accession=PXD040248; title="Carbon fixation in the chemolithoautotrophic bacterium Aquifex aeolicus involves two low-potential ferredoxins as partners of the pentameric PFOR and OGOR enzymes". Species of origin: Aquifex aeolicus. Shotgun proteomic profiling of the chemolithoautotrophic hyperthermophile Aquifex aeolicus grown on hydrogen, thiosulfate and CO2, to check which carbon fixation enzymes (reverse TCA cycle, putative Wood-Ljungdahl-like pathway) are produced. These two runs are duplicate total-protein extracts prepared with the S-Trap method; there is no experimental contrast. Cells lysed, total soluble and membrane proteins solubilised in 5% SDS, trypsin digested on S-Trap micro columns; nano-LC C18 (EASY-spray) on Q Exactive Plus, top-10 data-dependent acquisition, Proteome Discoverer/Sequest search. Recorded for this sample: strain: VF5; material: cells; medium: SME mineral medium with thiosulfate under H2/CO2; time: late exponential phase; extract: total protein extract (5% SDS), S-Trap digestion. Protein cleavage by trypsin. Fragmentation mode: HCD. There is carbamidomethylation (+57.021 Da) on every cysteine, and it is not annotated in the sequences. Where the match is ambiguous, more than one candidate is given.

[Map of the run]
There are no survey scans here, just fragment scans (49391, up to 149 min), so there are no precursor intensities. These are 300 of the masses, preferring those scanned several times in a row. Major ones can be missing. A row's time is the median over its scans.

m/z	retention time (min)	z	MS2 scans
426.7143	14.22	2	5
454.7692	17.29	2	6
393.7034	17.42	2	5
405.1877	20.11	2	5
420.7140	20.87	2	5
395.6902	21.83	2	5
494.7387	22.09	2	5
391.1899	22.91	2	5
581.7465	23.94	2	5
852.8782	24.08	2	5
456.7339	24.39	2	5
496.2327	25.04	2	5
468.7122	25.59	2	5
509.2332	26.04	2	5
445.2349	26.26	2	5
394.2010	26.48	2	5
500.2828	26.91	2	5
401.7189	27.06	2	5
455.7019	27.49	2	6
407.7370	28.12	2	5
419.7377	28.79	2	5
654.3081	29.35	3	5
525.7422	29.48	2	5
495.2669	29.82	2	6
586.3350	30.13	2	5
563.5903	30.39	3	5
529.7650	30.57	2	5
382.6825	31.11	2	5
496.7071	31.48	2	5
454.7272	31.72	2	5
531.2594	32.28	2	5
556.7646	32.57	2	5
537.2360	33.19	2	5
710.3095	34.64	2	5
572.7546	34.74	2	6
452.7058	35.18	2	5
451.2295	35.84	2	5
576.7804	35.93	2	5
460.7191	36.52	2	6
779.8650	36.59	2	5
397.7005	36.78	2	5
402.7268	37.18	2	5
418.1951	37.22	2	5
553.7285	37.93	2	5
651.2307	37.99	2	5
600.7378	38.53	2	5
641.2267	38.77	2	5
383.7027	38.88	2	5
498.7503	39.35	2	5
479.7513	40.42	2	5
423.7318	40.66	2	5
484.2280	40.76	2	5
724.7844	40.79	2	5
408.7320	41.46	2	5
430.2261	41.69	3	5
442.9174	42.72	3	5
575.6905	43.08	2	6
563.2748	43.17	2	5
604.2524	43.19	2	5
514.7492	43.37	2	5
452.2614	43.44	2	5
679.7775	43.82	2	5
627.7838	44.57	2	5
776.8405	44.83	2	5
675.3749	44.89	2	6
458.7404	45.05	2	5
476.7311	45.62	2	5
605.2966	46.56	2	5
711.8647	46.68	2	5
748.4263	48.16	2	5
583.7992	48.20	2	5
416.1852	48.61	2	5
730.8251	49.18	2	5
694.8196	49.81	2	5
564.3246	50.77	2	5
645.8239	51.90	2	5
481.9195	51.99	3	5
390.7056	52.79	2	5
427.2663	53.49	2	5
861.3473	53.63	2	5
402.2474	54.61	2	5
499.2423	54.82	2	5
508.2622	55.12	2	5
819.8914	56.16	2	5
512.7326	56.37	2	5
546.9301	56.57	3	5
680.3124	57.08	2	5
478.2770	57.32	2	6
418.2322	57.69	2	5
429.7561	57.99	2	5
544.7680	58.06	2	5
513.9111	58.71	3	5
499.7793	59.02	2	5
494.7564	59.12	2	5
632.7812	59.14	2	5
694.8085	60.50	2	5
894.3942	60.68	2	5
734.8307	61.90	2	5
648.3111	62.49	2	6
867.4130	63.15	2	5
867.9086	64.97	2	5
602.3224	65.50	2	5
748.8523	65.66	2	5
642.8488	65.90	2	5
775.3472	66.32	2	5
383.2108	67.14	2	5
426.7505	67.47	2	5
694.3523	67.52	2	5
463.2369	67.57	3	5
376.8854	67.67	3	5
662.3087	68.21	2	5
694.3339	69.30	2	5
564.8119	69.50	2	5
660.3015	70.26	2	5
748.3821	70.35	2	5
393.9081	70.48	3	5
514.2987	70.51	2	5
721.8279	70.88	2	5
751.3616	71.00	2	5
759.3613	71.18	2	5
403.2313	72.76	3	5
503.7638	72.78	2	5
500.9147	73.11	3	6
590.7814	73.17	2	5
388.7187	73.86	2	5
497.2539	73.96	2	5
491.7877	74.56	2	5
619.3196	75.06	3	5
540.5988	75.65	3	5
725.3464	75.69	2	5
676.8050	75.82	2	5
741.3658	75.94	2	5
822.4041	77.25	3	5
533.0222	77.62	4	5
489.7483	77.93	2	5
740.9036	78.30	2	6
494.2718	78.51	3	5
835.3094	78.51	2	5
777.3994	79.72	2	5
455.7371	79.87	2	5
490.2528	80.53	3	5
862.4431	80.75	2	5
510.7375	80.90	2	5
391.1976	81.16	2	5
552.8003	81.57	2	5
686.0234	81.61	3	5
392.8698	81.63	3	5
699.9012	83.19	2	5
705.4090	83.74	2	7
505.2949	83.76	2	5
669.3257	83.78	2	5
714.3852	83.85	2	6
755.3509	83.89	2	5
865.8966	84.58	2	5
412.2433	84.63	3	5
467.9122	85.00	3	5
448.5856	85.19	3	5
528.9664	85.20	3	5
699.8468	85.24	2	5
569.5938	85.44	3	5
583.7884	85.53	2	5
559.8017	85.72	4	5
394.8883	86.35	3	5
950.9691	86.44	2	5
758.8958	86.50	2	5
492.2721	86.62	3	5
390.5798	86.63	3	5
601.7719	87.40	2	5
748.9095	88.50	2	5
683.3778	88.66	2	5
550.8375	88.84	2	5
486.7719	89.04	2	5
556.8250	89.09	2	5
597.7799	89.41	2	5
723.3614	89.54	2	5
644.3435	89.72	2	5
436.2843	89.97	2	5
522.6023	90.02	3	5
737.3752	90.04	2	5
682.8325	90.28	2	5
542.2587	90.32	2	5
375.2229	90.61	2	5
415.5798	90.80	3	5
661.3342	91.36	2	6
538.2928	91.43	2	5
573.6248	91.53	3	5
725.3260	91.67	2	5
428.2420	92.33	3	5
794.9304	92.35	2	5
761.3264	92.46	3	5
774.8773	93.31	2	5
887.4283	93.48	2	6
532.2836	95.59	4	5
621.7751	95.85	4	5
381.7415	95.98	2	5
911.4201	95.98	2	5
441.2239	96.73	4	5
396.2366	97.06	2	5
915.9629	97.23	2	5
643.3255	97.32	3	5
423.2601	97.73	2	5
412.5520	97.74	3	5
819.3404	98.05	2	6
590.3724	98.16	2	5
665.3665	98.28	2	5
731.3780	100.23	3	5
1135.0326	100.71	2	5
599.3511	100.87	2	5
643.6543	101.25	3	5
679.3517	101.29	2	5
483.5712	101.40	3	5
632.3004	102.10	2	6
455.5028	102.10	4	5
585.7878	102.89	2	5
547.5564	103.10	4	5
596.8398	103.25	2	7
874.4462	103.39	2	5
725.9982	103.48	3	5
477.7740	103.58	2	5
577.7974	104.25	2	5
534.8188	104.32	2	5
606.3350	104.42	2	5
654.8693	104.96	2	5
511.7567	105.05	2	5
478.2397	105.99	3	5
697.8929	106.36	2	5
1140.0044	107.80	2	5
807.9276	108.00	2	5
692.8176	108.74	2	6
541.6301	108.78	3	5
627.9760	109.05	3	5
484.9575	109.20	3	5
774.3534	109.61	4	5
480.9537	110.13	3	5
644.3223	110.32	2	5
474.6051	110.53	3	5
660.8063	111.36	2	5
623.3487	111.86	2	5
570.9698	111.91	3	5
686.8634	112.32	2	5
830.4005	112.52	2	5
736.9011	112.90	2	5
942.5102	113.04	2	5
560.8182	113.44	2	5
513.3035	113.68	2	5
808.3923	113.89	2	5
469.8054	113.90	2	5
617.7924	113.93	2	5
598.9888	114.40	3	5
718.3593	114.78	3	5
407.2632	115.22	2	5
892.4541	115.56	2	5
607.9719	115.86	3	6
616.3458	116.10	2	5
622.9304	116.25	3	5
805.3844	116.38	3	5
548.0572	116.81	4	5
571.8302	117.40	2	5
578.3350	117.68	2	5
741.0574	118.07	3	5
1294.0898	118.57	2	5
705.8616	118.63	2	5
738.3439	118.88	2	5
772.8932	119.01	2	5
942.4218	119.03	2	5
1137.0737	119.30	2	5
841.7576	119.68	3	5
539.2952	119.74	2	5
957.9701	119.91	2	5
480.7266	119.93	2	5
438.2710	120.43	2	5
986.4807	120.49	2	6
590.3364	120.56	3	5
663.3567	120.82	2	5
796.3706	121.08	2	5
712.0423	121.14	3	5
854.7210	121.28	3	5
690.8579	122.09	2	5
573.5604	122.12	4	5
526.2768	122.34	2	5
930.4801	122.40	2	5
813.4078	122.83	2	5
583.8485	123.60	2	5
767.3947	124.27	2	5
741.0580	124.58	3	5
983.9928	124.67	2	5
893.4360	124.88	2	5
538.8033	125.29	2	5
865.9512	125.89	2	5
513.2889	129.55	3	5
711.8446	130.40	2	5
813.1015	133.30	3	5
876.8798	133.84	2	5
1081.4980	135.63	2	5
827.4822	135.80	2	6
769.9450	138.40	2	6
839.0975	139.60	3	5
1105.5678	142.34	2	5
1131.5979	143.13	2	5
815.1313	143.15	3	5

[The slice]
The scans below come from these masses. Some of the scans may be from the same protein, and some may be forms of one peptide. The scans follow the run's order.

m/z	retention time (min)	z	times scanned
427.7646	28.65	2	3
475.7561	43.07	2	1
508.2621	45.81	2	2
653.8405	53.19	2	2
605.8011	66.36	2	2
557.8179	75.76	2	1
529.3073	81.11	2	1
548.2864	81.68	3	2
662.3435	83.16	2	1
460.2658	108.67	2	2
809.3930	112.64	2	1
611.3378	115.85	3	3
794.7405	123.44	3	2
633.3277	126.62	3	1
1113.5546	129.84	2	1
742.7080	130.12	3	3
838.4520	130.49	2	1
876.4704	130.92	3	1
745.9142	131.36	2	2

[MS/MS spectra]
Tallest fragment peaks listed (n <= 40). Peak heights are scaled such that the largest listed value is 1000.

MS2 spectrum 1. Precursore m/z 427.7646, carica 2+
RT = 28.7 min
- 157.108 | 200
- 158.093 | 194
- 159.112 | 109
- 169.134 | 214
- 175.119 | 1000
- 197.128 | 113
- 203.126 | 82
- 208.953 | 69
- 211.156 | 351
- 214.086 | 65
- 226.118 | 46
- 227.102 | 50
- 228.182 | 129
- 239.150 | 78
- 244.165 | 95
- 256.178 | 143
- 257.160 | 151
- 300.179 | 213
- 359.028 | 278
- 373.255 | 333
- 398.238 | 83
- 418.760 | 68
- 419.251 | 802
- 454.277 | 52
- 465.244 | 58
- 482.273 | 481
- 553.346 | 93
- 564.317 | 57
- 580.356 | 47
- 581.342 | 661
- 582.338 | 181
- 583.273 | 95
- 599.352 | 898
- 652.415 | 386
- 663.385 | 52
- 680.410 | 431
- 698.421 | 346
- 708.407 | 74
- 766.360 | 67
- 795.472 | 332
Suggested sequence: RVPEVVR (high, 98%)
Protein: Thiamine-phosphate synthase 1 (thiE1, O66833)
Interpreted peaks:
175.119  y1+
373.255  y3+
599.352  y5+
300.179  y5++
698.421  y6+
256.178  b2+
482.273  b4+
581.342  b5+
680.410  b6+
157.108  y1-H2O+
158.093  y1-NH3+
257.160  y2-NH3+
239.150  b2-NH3+
465.244  b4-NH3+
564.317  b5-NH3+
663.385  b6-NH3+
228.182  a2+
454.277  a4+
553.346  a5+
652.415  a6+
418.760  parent-H2O++
419.251  parent-NH3++
169.134  internal VP-CO
197.128  internal VP
227.102  internal PE

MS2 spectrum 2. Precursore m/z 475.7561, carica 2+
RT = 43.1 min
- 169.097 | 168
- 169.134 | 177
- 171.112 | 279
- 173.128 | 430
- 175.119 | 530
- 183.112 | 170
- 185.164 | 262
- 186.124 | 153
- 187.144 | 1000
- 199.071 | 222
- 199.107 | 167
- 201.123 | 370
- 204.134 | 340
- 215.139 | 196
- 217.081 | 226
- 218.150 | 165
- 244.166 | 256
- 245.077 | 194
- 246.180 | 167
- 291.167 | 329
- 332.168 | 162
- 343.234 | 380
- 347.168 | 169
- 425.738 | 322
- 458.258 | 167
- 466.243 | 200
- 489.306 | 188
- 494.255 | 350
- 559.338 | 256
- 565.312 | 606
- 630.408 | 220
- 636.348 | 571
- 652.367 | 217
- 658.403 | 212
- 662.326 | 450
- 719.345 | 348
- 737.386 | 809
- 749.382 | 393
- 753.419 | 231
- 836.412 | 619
Suggested sequence: GGVTAVQYR (high, 99%)
Protein: Thiamine-phosphate synthase 1 (thiE1, O66833)
Interpreted peaks:
175.119  y1+
466.243  y3+
565.312  y4+
636.348  y5+
737.386  y6+
186.124  a3+

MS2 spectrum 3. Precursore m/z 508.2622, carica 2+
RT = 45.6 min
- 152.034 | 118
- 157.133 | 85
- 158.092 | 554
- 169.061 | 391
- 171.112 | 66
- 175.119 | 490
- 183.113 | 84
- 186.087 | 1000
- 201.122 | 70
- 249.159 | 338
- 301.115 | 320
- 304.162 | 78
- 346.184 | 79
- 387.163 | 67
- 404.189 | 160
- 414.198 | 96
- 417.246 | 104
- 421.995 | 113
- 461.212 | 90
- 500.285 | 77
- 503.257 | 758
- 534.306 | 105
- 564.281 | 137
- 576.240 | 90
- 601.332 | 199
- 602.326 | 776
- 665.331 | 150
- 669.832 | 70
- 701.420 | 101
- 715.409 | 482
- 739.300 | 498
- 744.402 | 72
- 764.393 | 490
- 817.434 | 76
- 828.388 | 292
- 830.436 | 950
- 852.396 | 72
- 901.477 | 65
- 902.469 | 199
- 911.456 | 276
Suggested sequence: NADLVVNDR (high, 99%)
Protein: Thiamine-phosphate synthase 1 (thiE1, O66833)
Interpreted peaks:
175.119  y1+
404.189  y3+
503.257  y4+
602.326  y5+
715.409  y6+
830.436  y7+
901.477  y8+
186.087  b2+
301.115  b3+
414.198  b4+
387.163  y3-NH3+
169.061  b2-NH3+
158.092  a2+

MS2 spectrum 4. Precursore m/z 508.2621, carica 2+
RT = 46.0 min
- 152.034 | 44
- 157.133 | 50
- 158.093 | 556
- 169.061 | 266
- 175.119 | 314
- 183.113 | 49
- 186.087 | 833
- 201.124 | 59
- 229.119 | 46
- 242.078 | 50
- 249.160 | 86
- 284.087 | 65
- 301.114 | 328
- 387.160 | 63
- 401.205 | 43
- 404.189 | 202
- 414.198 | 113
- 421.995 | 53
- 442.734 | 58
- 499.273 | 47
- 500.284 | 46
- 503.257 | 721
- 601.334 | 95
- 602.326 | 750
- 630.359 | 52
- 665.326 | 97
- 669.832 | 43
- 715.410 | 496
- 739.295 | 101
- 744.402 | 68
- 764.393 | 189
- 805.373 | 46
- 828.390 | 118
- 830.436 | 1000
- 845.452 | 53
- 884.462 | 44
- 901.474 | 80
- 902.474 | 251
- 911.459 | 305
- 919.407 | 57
Same precursor as scan 3 and at about the same time. Shared peaks include scan 3's b4+, y1+, y3+, y4+, y5+, y6+, y7+ and y8+.
Suggested sequence: NADLVVNDR (high, 99%)
Protein: Thiamine-phosphate synthase 1 (thiE1, O66833)
Interpreted peaks:
175.119  y1+
404.189  y3+
503.257  y4+
602.326  y5+
715.410  y6+
830.436  y7+
901.474  y8+
186.087  b2+
301.114  b3+
414.198  b4+
387.160  y3-NH3+
169.061  b2-NH3+
284.087  b3-NH3+
158.093  a2+
201.124  internal DL-CO
229.119  internal DL

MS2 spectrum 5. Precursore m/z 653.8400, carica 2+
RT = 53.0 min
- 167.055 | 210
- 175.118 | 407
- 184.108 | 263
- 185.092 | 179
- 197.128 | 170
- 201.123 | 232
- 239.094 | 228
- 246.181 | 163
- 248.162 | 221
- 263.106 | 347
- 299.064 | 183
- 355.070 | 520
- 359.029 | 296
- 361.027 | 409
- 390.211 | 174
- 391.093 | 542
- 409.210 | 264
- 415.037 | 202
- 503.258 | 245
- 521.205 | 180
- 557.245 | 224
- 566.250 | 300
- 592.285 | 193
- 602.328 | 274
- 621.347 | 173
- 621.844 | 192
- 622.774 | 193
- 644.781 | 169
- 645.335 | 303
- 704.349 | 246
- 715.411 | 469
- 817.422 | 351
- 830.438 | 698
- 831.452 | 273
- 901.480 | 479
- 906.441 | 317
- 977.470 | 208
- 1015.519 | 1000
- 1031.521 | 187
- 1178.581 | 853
Compared with scan 3, the neutral mass is about 291.16 Da heavier. The peaks in common include scan 3's y1+, y4+, y5+, y6+, y7+ and y8+.
Suggested sequence: KYNADLVVNDR (high, 99%)
Protein: Thiamine-phosphate synthase 1 (thiE1, O66833)
Interpreted peaks:
175.118  y1+
503.258  y4+
602.328  y5+
715.411  y6+
830.438  y7+
901.480  y8+
1015.519  y9+
1178.581  y10+
645.335  parent-NH3++

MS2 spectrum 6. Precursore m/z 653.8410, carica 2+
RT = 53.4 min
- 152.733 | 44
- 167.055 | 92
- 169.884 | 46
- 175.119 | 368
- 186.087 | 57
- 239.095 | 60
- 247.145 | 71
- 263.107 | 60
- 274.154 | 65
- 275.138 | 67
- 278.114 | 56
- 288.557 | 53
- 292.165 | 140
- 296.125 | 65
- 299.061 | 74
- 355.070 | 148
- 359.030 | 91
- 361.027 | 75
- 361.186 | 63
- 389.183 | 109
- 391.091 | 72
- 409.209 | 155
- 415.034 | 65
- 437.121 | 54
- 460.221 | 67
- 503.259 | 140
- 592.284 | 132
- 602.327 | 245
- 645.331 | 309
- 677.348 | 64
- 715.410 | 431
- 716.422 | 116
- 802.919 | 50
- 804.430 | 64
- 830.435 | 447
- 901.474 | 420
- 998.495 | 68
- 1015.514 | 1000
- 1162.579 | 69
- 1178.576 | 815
The same precursor as scan 5 and at about the same time. Shared peaks include that scan's y1+, y4+, y5+, y6+, y7+, y8+, y9+ and y10+.
Suggested sequence: KYNADLVVNDR (high, 99%)
Protein: Thiamine-phosphate synthase 1 (thiE1, O66833)
Interpreted peaks:
175.119  y1+
503.259  y4+
602.327  y5+
715.410  y6+
830.435  y7+
901.474  y8+
1015.514  y9+
1178.576  y10+
292.165  b2+
804.430  b7+
998.495  y9-NH3+
274.154  b2-H2O+
275.138  b2-NH3+
389.183  b3-NH3+
460.221  b4-NH3+
645.331  parent-NH3++
186.087  internal NA
278.114  internal YN

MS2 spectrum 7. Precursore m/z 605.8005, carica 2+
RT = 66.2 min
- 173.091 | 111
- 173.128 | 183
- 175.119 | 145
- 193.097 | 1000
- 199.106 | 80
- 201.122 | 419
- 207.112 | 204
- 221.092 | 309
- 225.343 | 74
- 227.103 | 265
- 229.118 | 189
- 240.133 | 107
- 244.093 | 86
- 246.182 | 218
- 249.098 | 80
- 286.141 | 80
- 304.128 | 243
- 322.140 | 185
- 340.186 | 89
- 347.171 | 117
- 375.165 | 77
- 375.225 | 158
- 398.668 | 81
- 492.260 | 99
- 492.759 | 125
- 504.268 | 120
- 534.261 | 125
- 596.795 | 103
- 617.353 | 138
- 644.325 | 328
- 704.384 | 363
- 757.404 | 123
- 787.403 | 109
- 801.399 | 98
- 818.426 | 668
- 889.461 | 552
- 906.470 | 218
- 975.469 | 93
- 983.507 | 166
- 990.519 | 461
Suggested sequence: GYTANSLEEVK (high, 99%)
Protein: Thiamine-phosphate synthase 1 (thiE1, O66833)
Interpreted peaks:
246.182  y2+
375.225  y3+
504.268  y4+
617.353  y5+
704.384  y6+
818.426  y7+
889.461  y8+
990.519  y9+
221.092  b2+
322.140  b3+
801.399  y7-NH3+
304.128  b3-H2O+
375.165  b4-H2O+
193.097  a2+
596.795  parent-H2O++
173.091  internal TA
173.128  internal SL-CO
201.122  internal SL
229.118  internal EV

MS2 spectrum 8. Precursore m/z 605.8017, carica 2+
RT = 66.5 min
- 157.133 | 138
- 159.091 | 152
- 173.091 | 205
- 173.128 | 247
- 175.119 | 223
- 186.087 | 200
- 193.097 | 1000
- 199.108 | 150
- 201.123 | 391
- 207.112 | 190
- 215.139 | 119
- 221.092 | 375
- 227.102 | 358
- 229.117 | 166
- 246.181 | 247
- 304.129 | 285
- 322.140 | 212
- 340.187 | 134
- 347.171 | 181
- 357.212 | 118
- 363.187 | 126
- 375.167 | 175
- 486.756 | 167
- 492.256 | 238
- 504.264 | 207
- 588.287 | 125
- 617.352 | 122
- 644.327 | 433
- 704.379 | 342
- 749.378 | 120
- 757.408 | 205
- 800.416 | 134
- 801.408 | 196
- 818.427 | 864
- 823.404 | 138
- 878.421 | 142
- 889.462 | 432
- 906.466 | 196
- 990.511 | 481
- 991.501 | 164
Same precursor as scan 7 and at about the same time. The peaks in common include that scan's b3+, y2+, y4+, y5+, y6+, y7+, y8+ and y9+.
Suggested sequence: GYTANSLEEVK (high, 99%)
Protein: Thiamine-phosphate synthase 1 (thiE1, O66833)
Interpreted peaks:
246.181  y2+
504.264  y4+
617.352  y5+
704.379  y6+
818.427  y7+
889.462  y8+
990.511  y9+
221.092  b2+
322.140  b3+
357.212  y3-H2O+
800.416  y7-H2O+
801.408  y7-NH3+
486.756  y9-H2O++
304.129  b3-H2O+
375.167  b4-H2O+
193.097  a2+
173.091  internal TA
173.128  internal SL-CO
186.087  internal AN
201.123  internal SL
229.117  internal EV

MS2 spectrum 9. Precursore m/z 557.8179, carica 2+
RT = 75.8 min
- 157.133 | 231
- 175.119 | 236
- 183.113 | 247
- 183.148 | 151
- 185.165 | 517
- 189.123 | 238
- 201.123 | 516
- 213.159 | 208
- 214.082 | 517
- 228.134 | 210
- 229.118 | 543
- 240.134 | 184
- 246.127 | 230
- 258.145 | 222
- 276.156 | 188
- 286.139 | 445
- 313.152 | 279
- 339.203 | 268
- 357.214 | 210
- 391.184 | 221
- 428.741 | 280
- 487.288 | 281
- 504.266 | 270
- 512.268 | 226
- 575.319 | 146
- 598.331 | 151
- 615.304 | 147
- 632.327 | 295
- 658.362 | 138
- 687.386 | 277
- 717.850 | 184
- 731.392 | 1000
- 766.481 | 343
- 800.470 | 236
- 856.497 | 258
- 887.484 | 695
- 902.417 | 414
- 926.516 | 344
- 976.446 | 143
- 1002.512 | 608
Suggested sequence: ISQKPIVCIG (low, 60%); anything else (low, 40%)
Protein: Thiamine-phosphate synthase 1 (thiE1, O66833), if the peptide is right
Interpreted peaks:
189.123  y2+
658.362  y6+
201.123  b2+
766.481  b7+
926.516  b8+
183.113  b2-H2O+

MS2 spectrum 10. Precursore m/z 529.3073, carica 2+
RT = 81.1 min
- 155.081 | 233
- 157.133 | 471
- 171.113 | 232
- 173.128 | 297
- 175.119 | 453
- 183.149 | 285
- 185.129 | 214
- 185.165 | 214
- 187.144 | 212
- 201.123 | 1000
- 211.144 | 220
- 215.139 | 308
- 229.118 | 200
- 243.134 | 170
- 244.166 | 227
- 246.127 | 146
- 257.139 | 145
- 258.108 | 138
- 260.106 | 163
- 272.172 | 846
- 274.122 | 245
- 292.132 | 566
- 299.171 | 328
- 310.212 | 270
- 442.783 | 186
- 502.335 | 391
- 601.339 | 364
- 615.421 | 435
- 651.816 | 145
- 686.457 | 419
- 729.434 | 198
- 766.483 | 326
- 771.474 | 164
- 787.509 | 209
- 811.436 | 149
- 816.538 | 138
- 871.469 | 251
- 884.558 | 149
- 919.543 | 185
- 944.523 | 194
Suggested sequence: ISQKPIVCI (high, 99%)
Protein: Thiamine-phosphate synthase 1 (thiE1, O66833)
Interpreted peaks:
292.132  y2+
601.339  y5+
729.434  y6+
944.523  y8+
201.123  b2+
766.483  b7+
274.122  y2-H2O+
173.128  a2+
310.212  internal PIV

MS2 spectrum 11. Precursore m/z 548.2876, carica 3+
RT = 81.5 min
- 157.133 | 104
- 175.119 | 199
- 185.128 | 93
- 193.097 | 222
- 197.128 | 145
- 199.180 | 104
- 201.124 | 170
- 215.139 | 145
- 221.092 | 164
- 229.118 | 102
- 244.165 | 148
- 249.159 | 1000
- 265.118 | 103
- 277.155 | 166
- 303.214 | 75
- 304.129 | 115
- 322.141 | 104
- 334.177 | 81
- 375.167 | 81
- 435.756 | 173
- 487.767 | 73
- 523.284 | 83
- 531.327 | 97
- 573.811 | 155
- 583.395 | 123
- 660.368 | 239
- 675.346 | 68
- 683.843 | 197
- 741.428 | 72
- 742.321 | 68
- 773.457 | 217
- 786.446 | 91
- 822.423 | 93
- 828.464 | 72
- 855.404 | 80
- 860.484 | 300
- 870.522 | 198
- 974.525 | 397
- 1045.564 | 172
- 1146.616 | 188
Suggested sequence: YIGYTANSLEEVKR (high, 99%)
Protein: Thiamine-phosphate synthase 1 (thiE1, O66833)
Interpreted peaks:
175.119  y1+
303.214  y2+
531.327  y4+
660.368  y5+
773.457  y6+
860.484  y7+
974.525  y8+
487.767  y8++
1045.564  y9+
523.284  y9++
1146.616  y10+
573.811  y10++
277.155  b2+
334.177  b3+
675.346  y12-NH3++
249.159  a2+
193.097  internal GY-CO
201.124  internal SL
221.092  internal GY
229.118  internal EV
265.118  internal YT
304.129  internal GYT-H2O
322.141  internal GYT

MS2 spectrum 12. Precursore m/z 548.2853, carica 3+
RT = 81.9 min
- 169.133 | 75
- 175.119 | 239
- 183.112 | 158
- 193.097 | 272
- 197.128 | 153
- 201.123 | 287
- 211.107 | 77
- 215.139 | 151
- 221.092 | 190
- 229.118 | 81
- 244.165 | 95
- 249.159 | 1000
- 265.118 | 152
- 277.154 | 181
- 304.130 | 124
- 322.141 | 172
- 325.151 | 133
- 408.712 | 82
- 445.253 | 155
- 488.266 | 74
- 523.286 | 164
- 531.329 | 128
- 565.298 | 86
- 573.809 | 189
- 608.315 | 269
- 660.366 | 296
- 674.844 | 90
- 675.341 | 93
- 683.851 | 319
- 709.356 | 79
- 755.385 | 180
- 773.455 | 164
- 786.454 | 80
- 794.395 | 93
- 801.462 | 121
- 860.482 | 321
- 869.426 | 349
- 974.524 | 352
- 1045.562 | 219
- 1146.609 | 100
Same precursor as scan 11 and at about the same time. The peaks in common include scan 11's y5+, y6+, y7+, y8+, y9+, y9++, y10+ and y10++.
Suggested sequence: YIGYTANSLEEVKR (high, 99%)
Protein: Thiamine-phosphate synthase 1 (thiE1, O66833)
Interpreted peaks:
175.119  y1+
531.329  y4+
660.366  y5+
773.455  y6+
860.482  y7+
974.524  y8+
1045.562  y9+
523.286  y9++
1146.609  y10+
573.809  y10++
683.851  y12++
277.154  b2+
565.298  y10-NH3++
674.844  y12-H2O++
675.341  y12-NH3++
249.159  a2+
183.112  internal SL-H2O
193.097  internal GY-CO
201.123  internal SL
211.107  internal EV-H2O
221.092  internal GY
229.118  internal EV
265.118  internal YT
304.130  internal GYT-H2O
322.141  internal GYT

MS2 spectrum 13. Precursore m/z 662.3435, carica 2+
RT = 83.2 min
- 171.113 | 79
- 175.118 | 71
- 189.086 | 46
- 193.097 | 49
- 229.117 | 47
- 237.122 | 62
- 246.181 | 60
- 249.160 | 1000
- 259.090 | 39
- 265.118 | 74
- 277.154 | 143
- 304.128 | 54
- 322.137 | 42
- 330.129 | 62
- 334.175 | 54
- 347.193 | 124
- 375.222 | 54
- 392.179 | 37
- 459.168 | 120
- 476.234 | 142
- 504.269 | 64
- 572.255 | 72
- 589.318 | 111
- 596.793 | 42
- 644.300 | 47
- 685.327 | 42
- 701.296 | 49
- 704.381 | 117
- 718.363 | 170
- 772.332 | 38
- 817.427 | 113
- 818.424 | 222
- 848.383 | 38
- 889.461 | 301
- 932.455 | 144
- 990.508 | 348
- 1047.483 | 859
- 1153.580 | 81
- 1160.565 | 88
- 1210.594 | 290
Relative to scan 8, the neutral mass is about 113.08 Da heavier. The peaks in common include scan 8's y2+, y4+, y6+, y7+, y8+ and y9+. Shifted by that mass: scan 8's b2+ to 334.175 (b3+ here).
Suggested sequence: IGYTANSLEEVK (high, 99%)
Protein: Thiamine-phosphate synthase 1 (thiE1, O66833)
Interpreted peaks:
246.181  y2+
375.222  y3+
504.269  y4+
704.381  y6+
818.424  y7+
889.461  y8+
990.508  y9+
1153.580  y10+
1210.594  y11+
171.113  b2+
334.175  b3+
596.793  y11-H2O++
304.128  internal GYT-H2O
322.137  internal GYT

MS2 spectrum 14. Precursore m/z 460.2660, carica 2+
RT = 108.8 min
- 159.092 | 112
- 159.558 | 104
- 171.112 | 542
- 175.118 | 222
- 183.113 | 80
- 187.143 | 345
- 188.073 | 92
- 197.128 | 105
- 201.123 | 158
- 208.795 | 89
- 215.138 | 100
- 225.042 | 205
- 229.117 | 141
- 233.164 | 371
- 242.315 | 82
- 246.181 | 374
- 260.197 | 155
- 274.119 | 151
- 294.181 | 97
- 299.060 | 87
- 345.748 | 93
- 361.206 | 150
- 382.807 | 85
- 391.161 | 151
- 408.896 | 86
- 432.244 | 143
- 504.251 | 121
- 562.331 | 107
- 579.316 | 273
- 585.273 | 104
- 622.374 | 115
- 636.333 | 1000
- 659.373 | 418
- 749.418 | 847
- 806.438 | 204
Suggested sequence: GILGFADVK (high, 99%)
Protein: Thiamine-phosphate synthase 1 (thiE1, O66833)
Interpreted peaks:
246.181  y2+
361.206  y3+
432.244  y4+
579.316  y5+
636.333  y6+
749.418  y7+
171.112  b2+
391.161  internal GFAD

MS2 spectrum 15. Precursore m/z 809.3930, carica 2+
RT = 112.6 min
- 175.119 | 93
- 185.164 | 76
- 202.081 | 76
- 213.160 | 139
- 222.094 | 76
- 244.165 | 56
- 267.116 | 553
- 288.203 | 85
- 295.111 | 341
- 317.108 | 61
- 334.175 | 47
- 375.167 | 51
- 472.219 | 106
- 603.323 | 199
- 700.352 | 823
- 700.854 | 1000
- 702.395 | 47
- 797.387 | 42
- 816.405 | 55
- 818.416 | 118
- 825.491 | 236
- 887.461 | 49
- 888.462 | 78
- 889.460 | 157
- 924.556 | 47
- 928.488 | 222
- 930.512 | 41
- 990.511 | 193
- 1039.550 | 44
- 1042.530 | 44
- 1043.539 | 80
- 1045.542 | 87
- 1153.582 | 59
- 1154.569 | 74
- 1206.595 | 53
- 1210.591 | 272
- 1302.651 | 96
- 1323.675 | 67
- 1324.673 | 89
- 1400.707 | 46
Against scan 13, the neutral mass is about 294.10 Da heavier. Shared peaks include that scan's y7+, y8+, y9+, y10+ and y11+.
Suggested sequence: MYIGYTANSLEEVK (fairly high, 90%)
Protein: Thiamine-phosphate synthase 1 (thiE1, O66833)
Interpreted peaks:
818.416  y7+
889.460  y8+
990.511  y9+
1153.582  y10+
1210.591  y11+
1323.675  y12+
295.111  b2+
267.116  a2+
334.175  internal YIG
1324.673  y12+ isotope

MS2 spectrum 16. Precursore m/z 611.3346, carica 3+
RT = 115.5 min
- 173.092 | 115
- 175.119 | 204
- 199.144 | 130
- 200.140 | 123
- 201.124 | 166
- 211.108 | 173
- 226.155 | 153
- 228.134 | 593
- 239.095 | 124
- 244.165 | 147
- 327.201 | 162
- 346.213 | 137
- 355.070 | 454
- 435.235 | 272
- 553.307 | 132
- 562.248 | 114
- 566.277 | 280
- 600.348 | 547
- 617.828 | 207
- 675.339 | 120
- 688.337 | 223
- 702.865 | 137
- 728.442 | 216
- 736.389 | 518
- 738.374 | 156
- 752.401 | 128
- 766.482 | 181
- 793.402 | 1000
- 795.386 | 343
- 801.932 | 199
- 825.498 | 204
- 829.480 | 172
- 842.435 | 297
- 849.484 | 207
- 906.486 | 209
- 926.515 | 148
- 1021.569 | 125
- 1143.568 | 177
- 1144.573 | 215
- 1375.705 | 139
Relative to scan 10, this peptide measures about 774.38 Da heavier. Shared peaks include that scan's b2+ and b7+. Shifted by that mass: that scan's y5+ to 1375.705 (y12+ here).
Suggested sequence: ISQKPIVCIGGIMPYR (high, 99%)
Protein: Thiamine-phosphate synthase 1 (thiE1, O66833)
Interpreted peaks:
175.119  y1+
435.235  y3+
566.277  y4+
736.389  y6+
793.402  y7+
906.486  y8+
1375.705  y12+
201.124  b2+
766.482  b7+
926.515  b8+
228.134  internal IGG

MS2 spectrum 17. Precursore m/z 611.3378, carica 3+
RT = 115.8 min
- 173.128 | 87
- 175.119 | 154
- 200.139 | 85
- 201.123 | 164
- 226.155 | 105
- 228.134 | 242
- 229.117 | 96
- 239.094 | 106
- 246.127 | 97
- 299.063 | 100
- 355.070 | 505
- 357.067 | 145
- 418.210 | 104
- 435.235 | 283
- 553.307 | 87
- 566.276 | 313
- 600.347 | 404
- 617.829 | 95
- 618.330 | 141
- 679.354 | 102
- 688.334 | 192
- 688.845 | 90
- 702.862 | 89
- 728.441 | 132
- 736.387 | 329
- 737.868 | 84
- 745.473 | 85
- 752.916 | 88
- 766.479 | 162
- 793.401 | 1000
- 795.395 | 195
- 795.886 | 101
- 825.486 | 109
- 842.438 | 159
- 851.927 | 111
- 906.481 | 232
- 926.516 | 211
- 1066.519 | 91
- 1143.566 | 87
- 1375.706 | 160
Same precursor as scan 16 and at about the same time. The peaks in common include that scan's b8+, y1+, y3+, y4+, y6+, y7+, y8+ and y12+.
Suggested sequence: ISQKPIVCIGGIMPYR (high, 99%)
Protein: Thiamine-phosphate synthase 1 (thiE1, O66833)
Interpreted peaks:
175.119  y1+
435.235  y3+
566.276  y4+
679.354  y5+
736.387  y6+
793.401  y7+
906.481  y8+
1066.519  y9+
1375.706  y12+
201.123  b2+
766.479  b7+
926.516  b8+
418.210  y3-NH3+
173.128  a2+
226.155  internal KP
228.134  internal IGG

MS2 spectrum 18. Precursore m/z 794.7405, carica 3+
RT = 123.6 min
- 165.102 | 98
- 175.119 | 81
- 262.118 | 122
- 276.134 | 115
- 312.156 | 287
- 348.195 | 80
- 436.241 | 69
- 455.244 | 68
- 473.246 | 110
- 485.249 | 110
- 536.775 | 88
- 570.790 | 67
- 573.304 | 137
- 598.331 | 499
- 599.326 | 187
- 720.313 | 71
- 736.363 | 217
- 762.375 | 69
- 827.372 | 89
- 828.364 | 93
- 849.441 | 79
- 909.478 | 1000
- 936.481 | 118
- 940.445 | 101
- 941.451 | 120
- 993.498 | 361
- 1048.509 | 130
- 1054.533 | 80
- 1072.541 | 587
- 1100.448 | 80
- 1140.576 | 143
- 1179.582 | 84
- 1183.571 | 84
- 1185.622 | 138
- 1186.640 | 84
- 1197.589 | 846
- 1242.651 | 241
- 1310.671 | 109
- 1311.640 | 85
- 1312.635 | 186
Suggested sequence: RAQELPVDYIGFGSIYHTSTK (high, 99%)
Protein: Thiamine-phosphate synthase 1 (thiE1, O66833)
Interpreted peaks:
436.241  y4+
573.304  y5+
736.363  y6+
849.441  y7+
936.481  y8+
993.498  y9+
1140.576  y10+
570.790  y10++
1197.589  y11+
1310.671  y12+
485.249  b4+
598.331  b5+
348.195  b6++
909.478  b8+
455.244  b8++
1072.541  b9+
536.775  b9++
1185.622  b10+
1242.651  b11+
1179.582  y11-H2O+
1054.533  b9-H2O+
262.118  internal GFG
312.156  internal PVD

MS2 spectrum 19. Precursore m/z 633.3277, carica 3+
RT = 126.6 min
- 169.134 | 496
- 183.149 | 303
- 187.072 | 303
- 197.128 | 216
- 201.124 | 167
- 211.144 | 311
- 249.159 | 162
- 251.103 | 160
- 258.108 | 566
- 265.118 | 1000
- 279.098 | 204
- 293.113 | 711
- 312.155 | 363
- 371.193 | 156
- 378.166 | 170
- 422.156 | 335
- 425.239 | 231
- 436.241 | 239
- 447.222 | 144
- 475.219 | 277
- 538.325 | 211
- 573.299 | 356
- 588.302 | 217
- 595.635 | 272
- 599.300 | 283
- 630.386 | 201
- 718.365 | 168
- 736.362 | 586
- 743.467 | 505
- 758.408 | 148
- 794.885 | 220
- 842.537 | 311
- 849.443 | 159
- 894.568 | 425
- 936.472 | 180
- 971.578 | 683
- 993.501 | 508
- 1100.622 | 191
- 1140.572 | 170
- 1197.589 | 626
Against scan 18, the neutral mass is about 484.24 Da lighter. Recurring here: scan 18's y4+, y5+, y6+, y7+, y8+, y9+, y10+ and y11+. Moved by the same mass: that scan's b8+ to 425.239 (b4+ here), b9+ to 588.302 (b5+ here), b11+ to 758.408 (b7+ here).
Suggested sequence: LPVDYIGFGSIYHTSTK (high, 99%)
Protein: Thiamine-phosphate synthase 1 (thiE1, O66833)
Interpreted peaks:
436.241  y4+
573.299  y5+
736.362  y6+
849.443  y7+
936.472  y8+
993.501  y9+
1140.572  y10+
1197.589  y11+
599.300  y11++
794.885  y14++
595.635  y16+++
211.144  b2+
425.239  b4+
588.302  b5+
758.408  b7+
183.149  a2+
312.155  internal PVD
378.166  internal VDY
475.219  internal PVDY

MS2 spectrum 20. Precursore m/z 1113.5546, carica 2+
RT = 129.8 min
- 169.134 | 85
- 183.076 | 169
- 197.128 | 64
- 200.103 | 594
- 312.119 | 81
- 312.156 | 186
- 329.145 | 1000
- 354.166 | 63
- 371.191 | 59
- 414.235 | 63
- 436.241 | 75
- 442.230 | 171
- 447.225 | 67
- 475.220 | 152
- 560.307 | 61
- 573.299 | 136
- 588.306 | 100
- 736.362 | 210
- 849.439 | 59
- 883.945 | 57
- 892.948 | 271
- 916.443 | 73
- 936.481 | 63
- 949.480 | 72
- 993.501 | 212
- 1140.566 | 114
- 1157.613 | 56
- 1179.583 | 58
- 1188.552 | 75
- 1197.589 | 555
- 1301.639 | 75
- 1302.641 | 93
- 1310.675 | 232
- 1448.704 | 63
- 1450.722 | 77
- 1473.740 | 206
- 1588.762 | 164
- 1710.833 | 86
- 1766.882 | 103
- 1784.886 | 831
Against scan 18, the neutral mass is about 156.11 Da lighter. Shared peaks include scan 18's y5+, y6+, y7+, y8+, y9+, y10+, y11+ and y12+. Moved by the same mass: scan 18's b4+ to 329.145 (b3+ here), b5+ to 442.230 (b4+ here), b9+ to 916.443 (b8+ here).
Suggested sequence: AQELPVDYIGFGSIYHTSTK (high, 99%)
Protein: Thiamine-phosphate synthase 1 (thiE1, O66833)
Interpreted peaks:
436.241  y4+
573.299  y5+
736.362  y6+
849.439  y7+
936.481  y8+
993.501  y9+
1140.566  y10+
1197.589  y11+
1310.675  y12+
1473.740  y13+
1588.762  y14+
1784.886  y16+
892.948  y16++
949.480  y17++
200.103  b2+
329.145  b3+
442.230  b4+
916.443  b8+
1179.583  y11-H2O+
1766.882  y16-H2O+
883.945  y16-H2O++
183.076  b2-NH3+
312.119  b3-NH3+
414.235  a4+
169.134  internal PV-CO
197.128  internal PV
312.156  internal PVD
371.191  internal QEL
475.220  internal PVDY
588.306  internal PVDYI

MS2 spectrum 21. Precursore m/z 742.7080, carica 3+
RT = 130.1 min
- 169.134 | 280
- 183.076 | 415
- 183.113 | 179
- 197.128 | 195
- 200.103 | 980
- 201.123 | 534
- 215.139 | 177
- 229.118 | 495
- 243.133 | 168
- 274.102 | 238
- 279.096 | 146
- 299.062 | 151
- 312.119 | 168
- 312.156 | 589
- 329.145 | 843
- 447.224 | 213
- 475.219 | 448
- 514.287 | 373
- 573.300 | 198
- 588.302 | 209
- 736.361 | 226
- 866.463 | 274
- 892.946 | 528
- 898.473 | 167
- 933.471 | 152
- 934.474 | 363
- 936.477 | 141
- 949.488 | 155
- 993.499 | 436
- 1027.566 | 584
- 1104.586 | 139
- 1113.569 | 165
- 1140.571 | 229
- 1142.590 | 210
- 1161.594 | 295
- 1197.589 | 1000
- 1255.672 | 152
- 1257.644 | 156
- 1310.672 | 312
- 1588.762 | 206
The same neutral mass as scan 20, at another charge and at about the same time. Recurring here: scan 20's y8+, y9+, y10+, y11+, y12+, y14+, y16++ and y17++.
Suggested sequence: AQELPVDYIGFGSIYHTSTK (high, 99%)
Protein: Thiamine-phosphate synthase 1 (thiE1, O66833)
Interpreted peaks:
573.300  y5+
736.361  y6+
936.477  y8+
993.499  y9+
1140.571  y10+
1197.589  y11+
1310.672  y12+
1588.762  y14+
892.946  y16++
949.488  y17++
200.103  b2+
329.145  b3+
183.076  b2-NH3+
312.119  b3-NH3+
169.134  internal PV-CO
183.113  internal SI-H2O
197.128  internal PV
201.123  internal SI
215.139  internal EL-CO
243.133  internal EL
279.096  internal DY
312.156  internal PVD
475.219  internal PVDY
588.302  internal PVDYI

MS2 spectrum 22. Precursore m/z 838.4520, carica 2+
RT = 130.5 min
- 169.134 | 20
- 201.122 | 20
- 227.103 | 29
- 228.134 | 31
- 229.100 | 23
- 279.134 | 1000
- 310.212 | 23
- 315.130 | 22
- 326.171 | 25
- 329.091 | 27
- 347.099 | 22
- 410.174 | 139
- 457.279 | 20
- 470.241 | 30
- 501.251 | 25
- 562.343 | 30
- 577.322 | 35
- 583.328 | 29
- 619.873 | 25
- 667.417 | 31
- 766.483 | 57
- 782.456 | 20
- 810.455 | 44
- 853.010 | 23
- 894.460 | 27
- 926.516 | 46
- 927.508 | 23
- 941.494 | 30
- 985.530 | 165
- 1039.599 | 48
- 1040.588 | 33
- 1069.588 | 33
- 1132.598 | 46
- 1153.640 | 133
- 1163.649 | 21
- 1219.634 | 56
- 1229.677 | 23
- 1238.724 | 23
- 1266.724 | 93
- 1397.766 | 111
Compared with scan 16, the neutral mass is about 156.09 Da lighter. Shared peaks include that scan's b2+, b7+ and b8+. Shifted by that mass: that scan's y4+ to 410.174 (y3+ here).
Suggested sequence: ISQKPIVCIGGIMPY (high, 99%)
Protein: Thiamine-phosphate synthase 1 (thiE1, O66833)
Interpreted peaks:
279.134  y2+
410.174  y3+
201.122  b2+
457.279  b4+
667.417  b6+
766.483  b7+
926.516  b8+
1039.599  b9+
1153.640  b11+
577.322  b11++
1266.724  b12+
1397.766  b13+
1238.724  a12+
228.134  internal IGG
229.100  internal MP
310.212  internal PIV
470.241  internal PIVC
583.328  internal PIVCI

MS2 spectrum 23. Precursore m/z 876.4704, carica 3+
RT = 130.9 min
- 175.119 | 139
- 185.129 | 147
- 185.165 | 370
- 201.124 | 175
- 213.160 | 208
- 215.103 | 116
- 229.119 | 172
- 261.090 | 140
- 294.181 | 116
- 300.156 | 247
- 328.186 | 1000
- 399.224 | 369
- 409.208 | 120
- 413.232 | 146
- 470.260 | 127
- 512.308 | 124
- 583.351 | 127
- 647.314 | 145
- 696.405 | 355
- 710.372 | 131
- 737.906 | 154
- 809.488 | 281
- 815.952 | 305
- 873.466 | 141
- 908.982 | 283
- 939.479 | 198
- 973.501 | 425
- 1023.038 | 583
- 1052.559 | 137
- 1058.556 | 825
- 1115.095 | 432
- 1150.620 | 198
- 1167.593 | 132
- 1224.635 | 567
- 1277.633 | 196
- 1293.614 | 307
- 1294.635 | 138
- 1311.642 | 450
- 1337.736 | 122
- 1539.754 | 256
Suggested sequence: VDLALAVEADGVHIGKDDLPPEVVR (high, 99%)
Protein: Thiamine-phosphate synthase 1 (thiE1, O66833)
Interpreted peaks:
175.119  y1+
696.405  y6+
809.488  y7+
1337.736  y12+
737.906  y13++
815.952  y15++
873.466  y16++
908.982  y17++
973.501  y18++
1023.038  y19++
1058.556  y20++
1115.095  y21++
1150.620  y22++
215.103  b2+
328.186  b3+
399.224  b4+
512.308  b5+
583.351  b6+
185.129  internal LA
201.124  internal DL-CO
229.119  internal DL
300.156  internal DLA

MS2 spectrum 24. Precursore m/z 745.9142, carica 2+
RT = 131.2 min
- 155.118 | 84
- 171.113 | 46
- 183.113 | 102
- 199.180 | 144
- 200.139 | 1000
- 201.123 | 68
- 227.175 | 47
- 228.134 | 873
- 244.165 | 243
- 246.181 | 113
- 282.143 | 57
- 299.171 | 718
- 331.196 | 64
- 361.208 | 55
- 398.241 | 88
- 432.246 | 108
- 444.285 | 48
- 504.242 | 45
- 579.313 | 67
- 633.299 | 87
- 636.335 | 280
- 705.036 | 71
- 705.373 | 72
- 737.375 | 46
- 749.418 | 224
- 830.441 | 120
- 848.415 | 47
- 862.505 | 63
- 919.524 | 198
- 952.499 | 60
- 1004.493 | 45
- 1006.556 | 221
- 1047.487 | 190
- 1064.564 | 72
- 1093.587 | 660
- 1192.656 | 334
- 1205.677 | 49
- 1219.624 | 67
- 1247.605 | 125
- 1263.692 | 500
Compared with scan 14, the neutral mass is about 571.30 Da heavier. The peaks in common include scan 14's y2+, y3+, y4+, y5+, y6+ and y7+.
Suggested sequence: NIAVSSGILGFADVK (high, 99%)
Protein: Thiamine-phosphate synthase 1 (thiE1, O66833)
Interpreted peaks:
246.181  y2+
361.208  y3+
432.246  y4+
579.313  y5+
636.335  y6+
749.418  y7+
862.505  y8+
919.524  y9+
1006.556  y10+
1093.587  y11+
1192.656  y12+
1263.692  y13+
228.134  b2+
299.171  b3+
398.241  b4+
282.143  b3-NH3+
200.139  a2+
171.113  internal AV
199.180  internal IL-CO
227.175  internal IL

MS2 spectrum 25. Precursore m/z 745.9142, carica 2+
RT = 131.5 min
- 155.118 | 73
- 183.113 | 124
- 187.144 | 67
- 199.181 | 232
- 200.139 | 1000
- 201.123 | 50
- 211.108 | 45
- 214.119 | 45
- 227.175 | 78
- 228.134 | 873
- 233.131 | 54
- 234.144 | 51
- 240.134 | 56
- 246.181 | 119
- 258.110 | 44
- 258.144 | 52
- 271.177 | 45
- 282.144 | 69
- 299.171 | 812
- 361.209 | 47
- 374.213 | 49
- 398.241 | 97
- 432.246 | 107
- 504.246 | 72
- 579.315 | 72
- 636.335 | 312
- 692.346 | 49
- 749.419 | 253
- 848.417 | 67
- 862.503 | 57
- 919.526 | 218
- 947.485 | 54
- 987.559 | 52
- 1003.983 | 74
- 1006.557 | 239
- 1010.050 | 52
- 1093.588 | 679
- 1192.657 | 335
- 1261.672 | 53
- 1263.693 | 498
The same precursor as scan 24 and at about the same time. Recurring here: that scan's y6+, y7+, y8+, y9+, y10+, y11+, y12+ and y13+.
Suggested sequence: NIAVSSGILGFADVK (high, 99%)
Protein: Thiamine-phosphate synthase 1 (thiE1, O66833)
Interpreted peaks:
246.181  y2+
361.209  y3+
432.246  y4+
579.315  y5+
636.335  y6+
749.419  y7+
862.503  y8+
919.526  y9+
1006.557  y10+
1093.588  y11+
1192.657  y12+
1263.693  y13+
228.134  b2+
299.171  b3+
398.241  b4+
211.108  b2-NH3+
282.144  b3-NH3+
200.139  a2+
271.177  a3+
199.181  internal IL-CO
227.175  internal IL
240.134  internal AVS-H2O
258.144  internal AVS

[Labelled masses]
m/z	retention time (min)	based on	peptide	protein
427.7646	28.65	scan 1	RVPEVVR	thiE1
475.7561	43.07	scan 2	GGVTAVQYR	thiE1
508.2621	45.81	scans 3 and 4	NADLVVNDR	thiE1
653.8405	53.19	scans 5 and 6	KYNADLVVNDR	thiE1
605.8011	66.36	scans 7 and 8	GYTANSLEEVK	thiE1
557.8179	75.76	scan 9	ISQKPIVCIG (uncertain)	thiE1, if the peptide is right
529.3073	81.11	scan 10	ISQKPIVCI	thiE1
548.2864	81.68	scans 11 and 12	YIGYTANSLEEVKR	thiE1
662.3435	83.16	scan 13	IGYTANSLEEVK	thiE1
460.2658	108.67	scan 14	GILGFADVK	thiE1
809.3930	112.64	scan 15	MYIGYTANSLEEVK	thiE1
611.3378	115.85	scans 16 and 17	ISQKPIVCIGGIMPYR	thiE1
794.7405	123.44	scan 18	RAQELPVDYIGFGSIYHTSTK	thiE1
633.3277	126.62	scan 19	LPVDYIGFGSIYHTSTK	thiE1
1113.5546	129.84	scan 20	AQELPVDYIGFGSIYHTSTK	thiE1
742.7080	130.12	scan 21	AQELPVDYIGFGSIYHTSTK	thiE1
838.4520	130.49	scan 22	ISQKPIVCIGGIMPY	thiE1
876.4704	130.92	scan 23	VDLALAVEADGVHIGKDDLPPEVVR	thiE1
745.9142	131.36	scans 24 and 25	NIAVSSGILGFADVK	thiE1

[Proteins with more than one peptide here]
- Scans 1, 2, 3, 4, 5, 6, 7, 8, 10, 11, 12, 13, 14, 15, 16, 17, 18, 19, 20, 21, 22, 23, 24 and 25: 17 peptides of Thiamine-phosphate synthase 1 (thiE1, O66833). These scans cover residues 29-37, 59-94, 101-135, 152-173 and 178-192 of its 215 residues. Scan 9 may belong here too.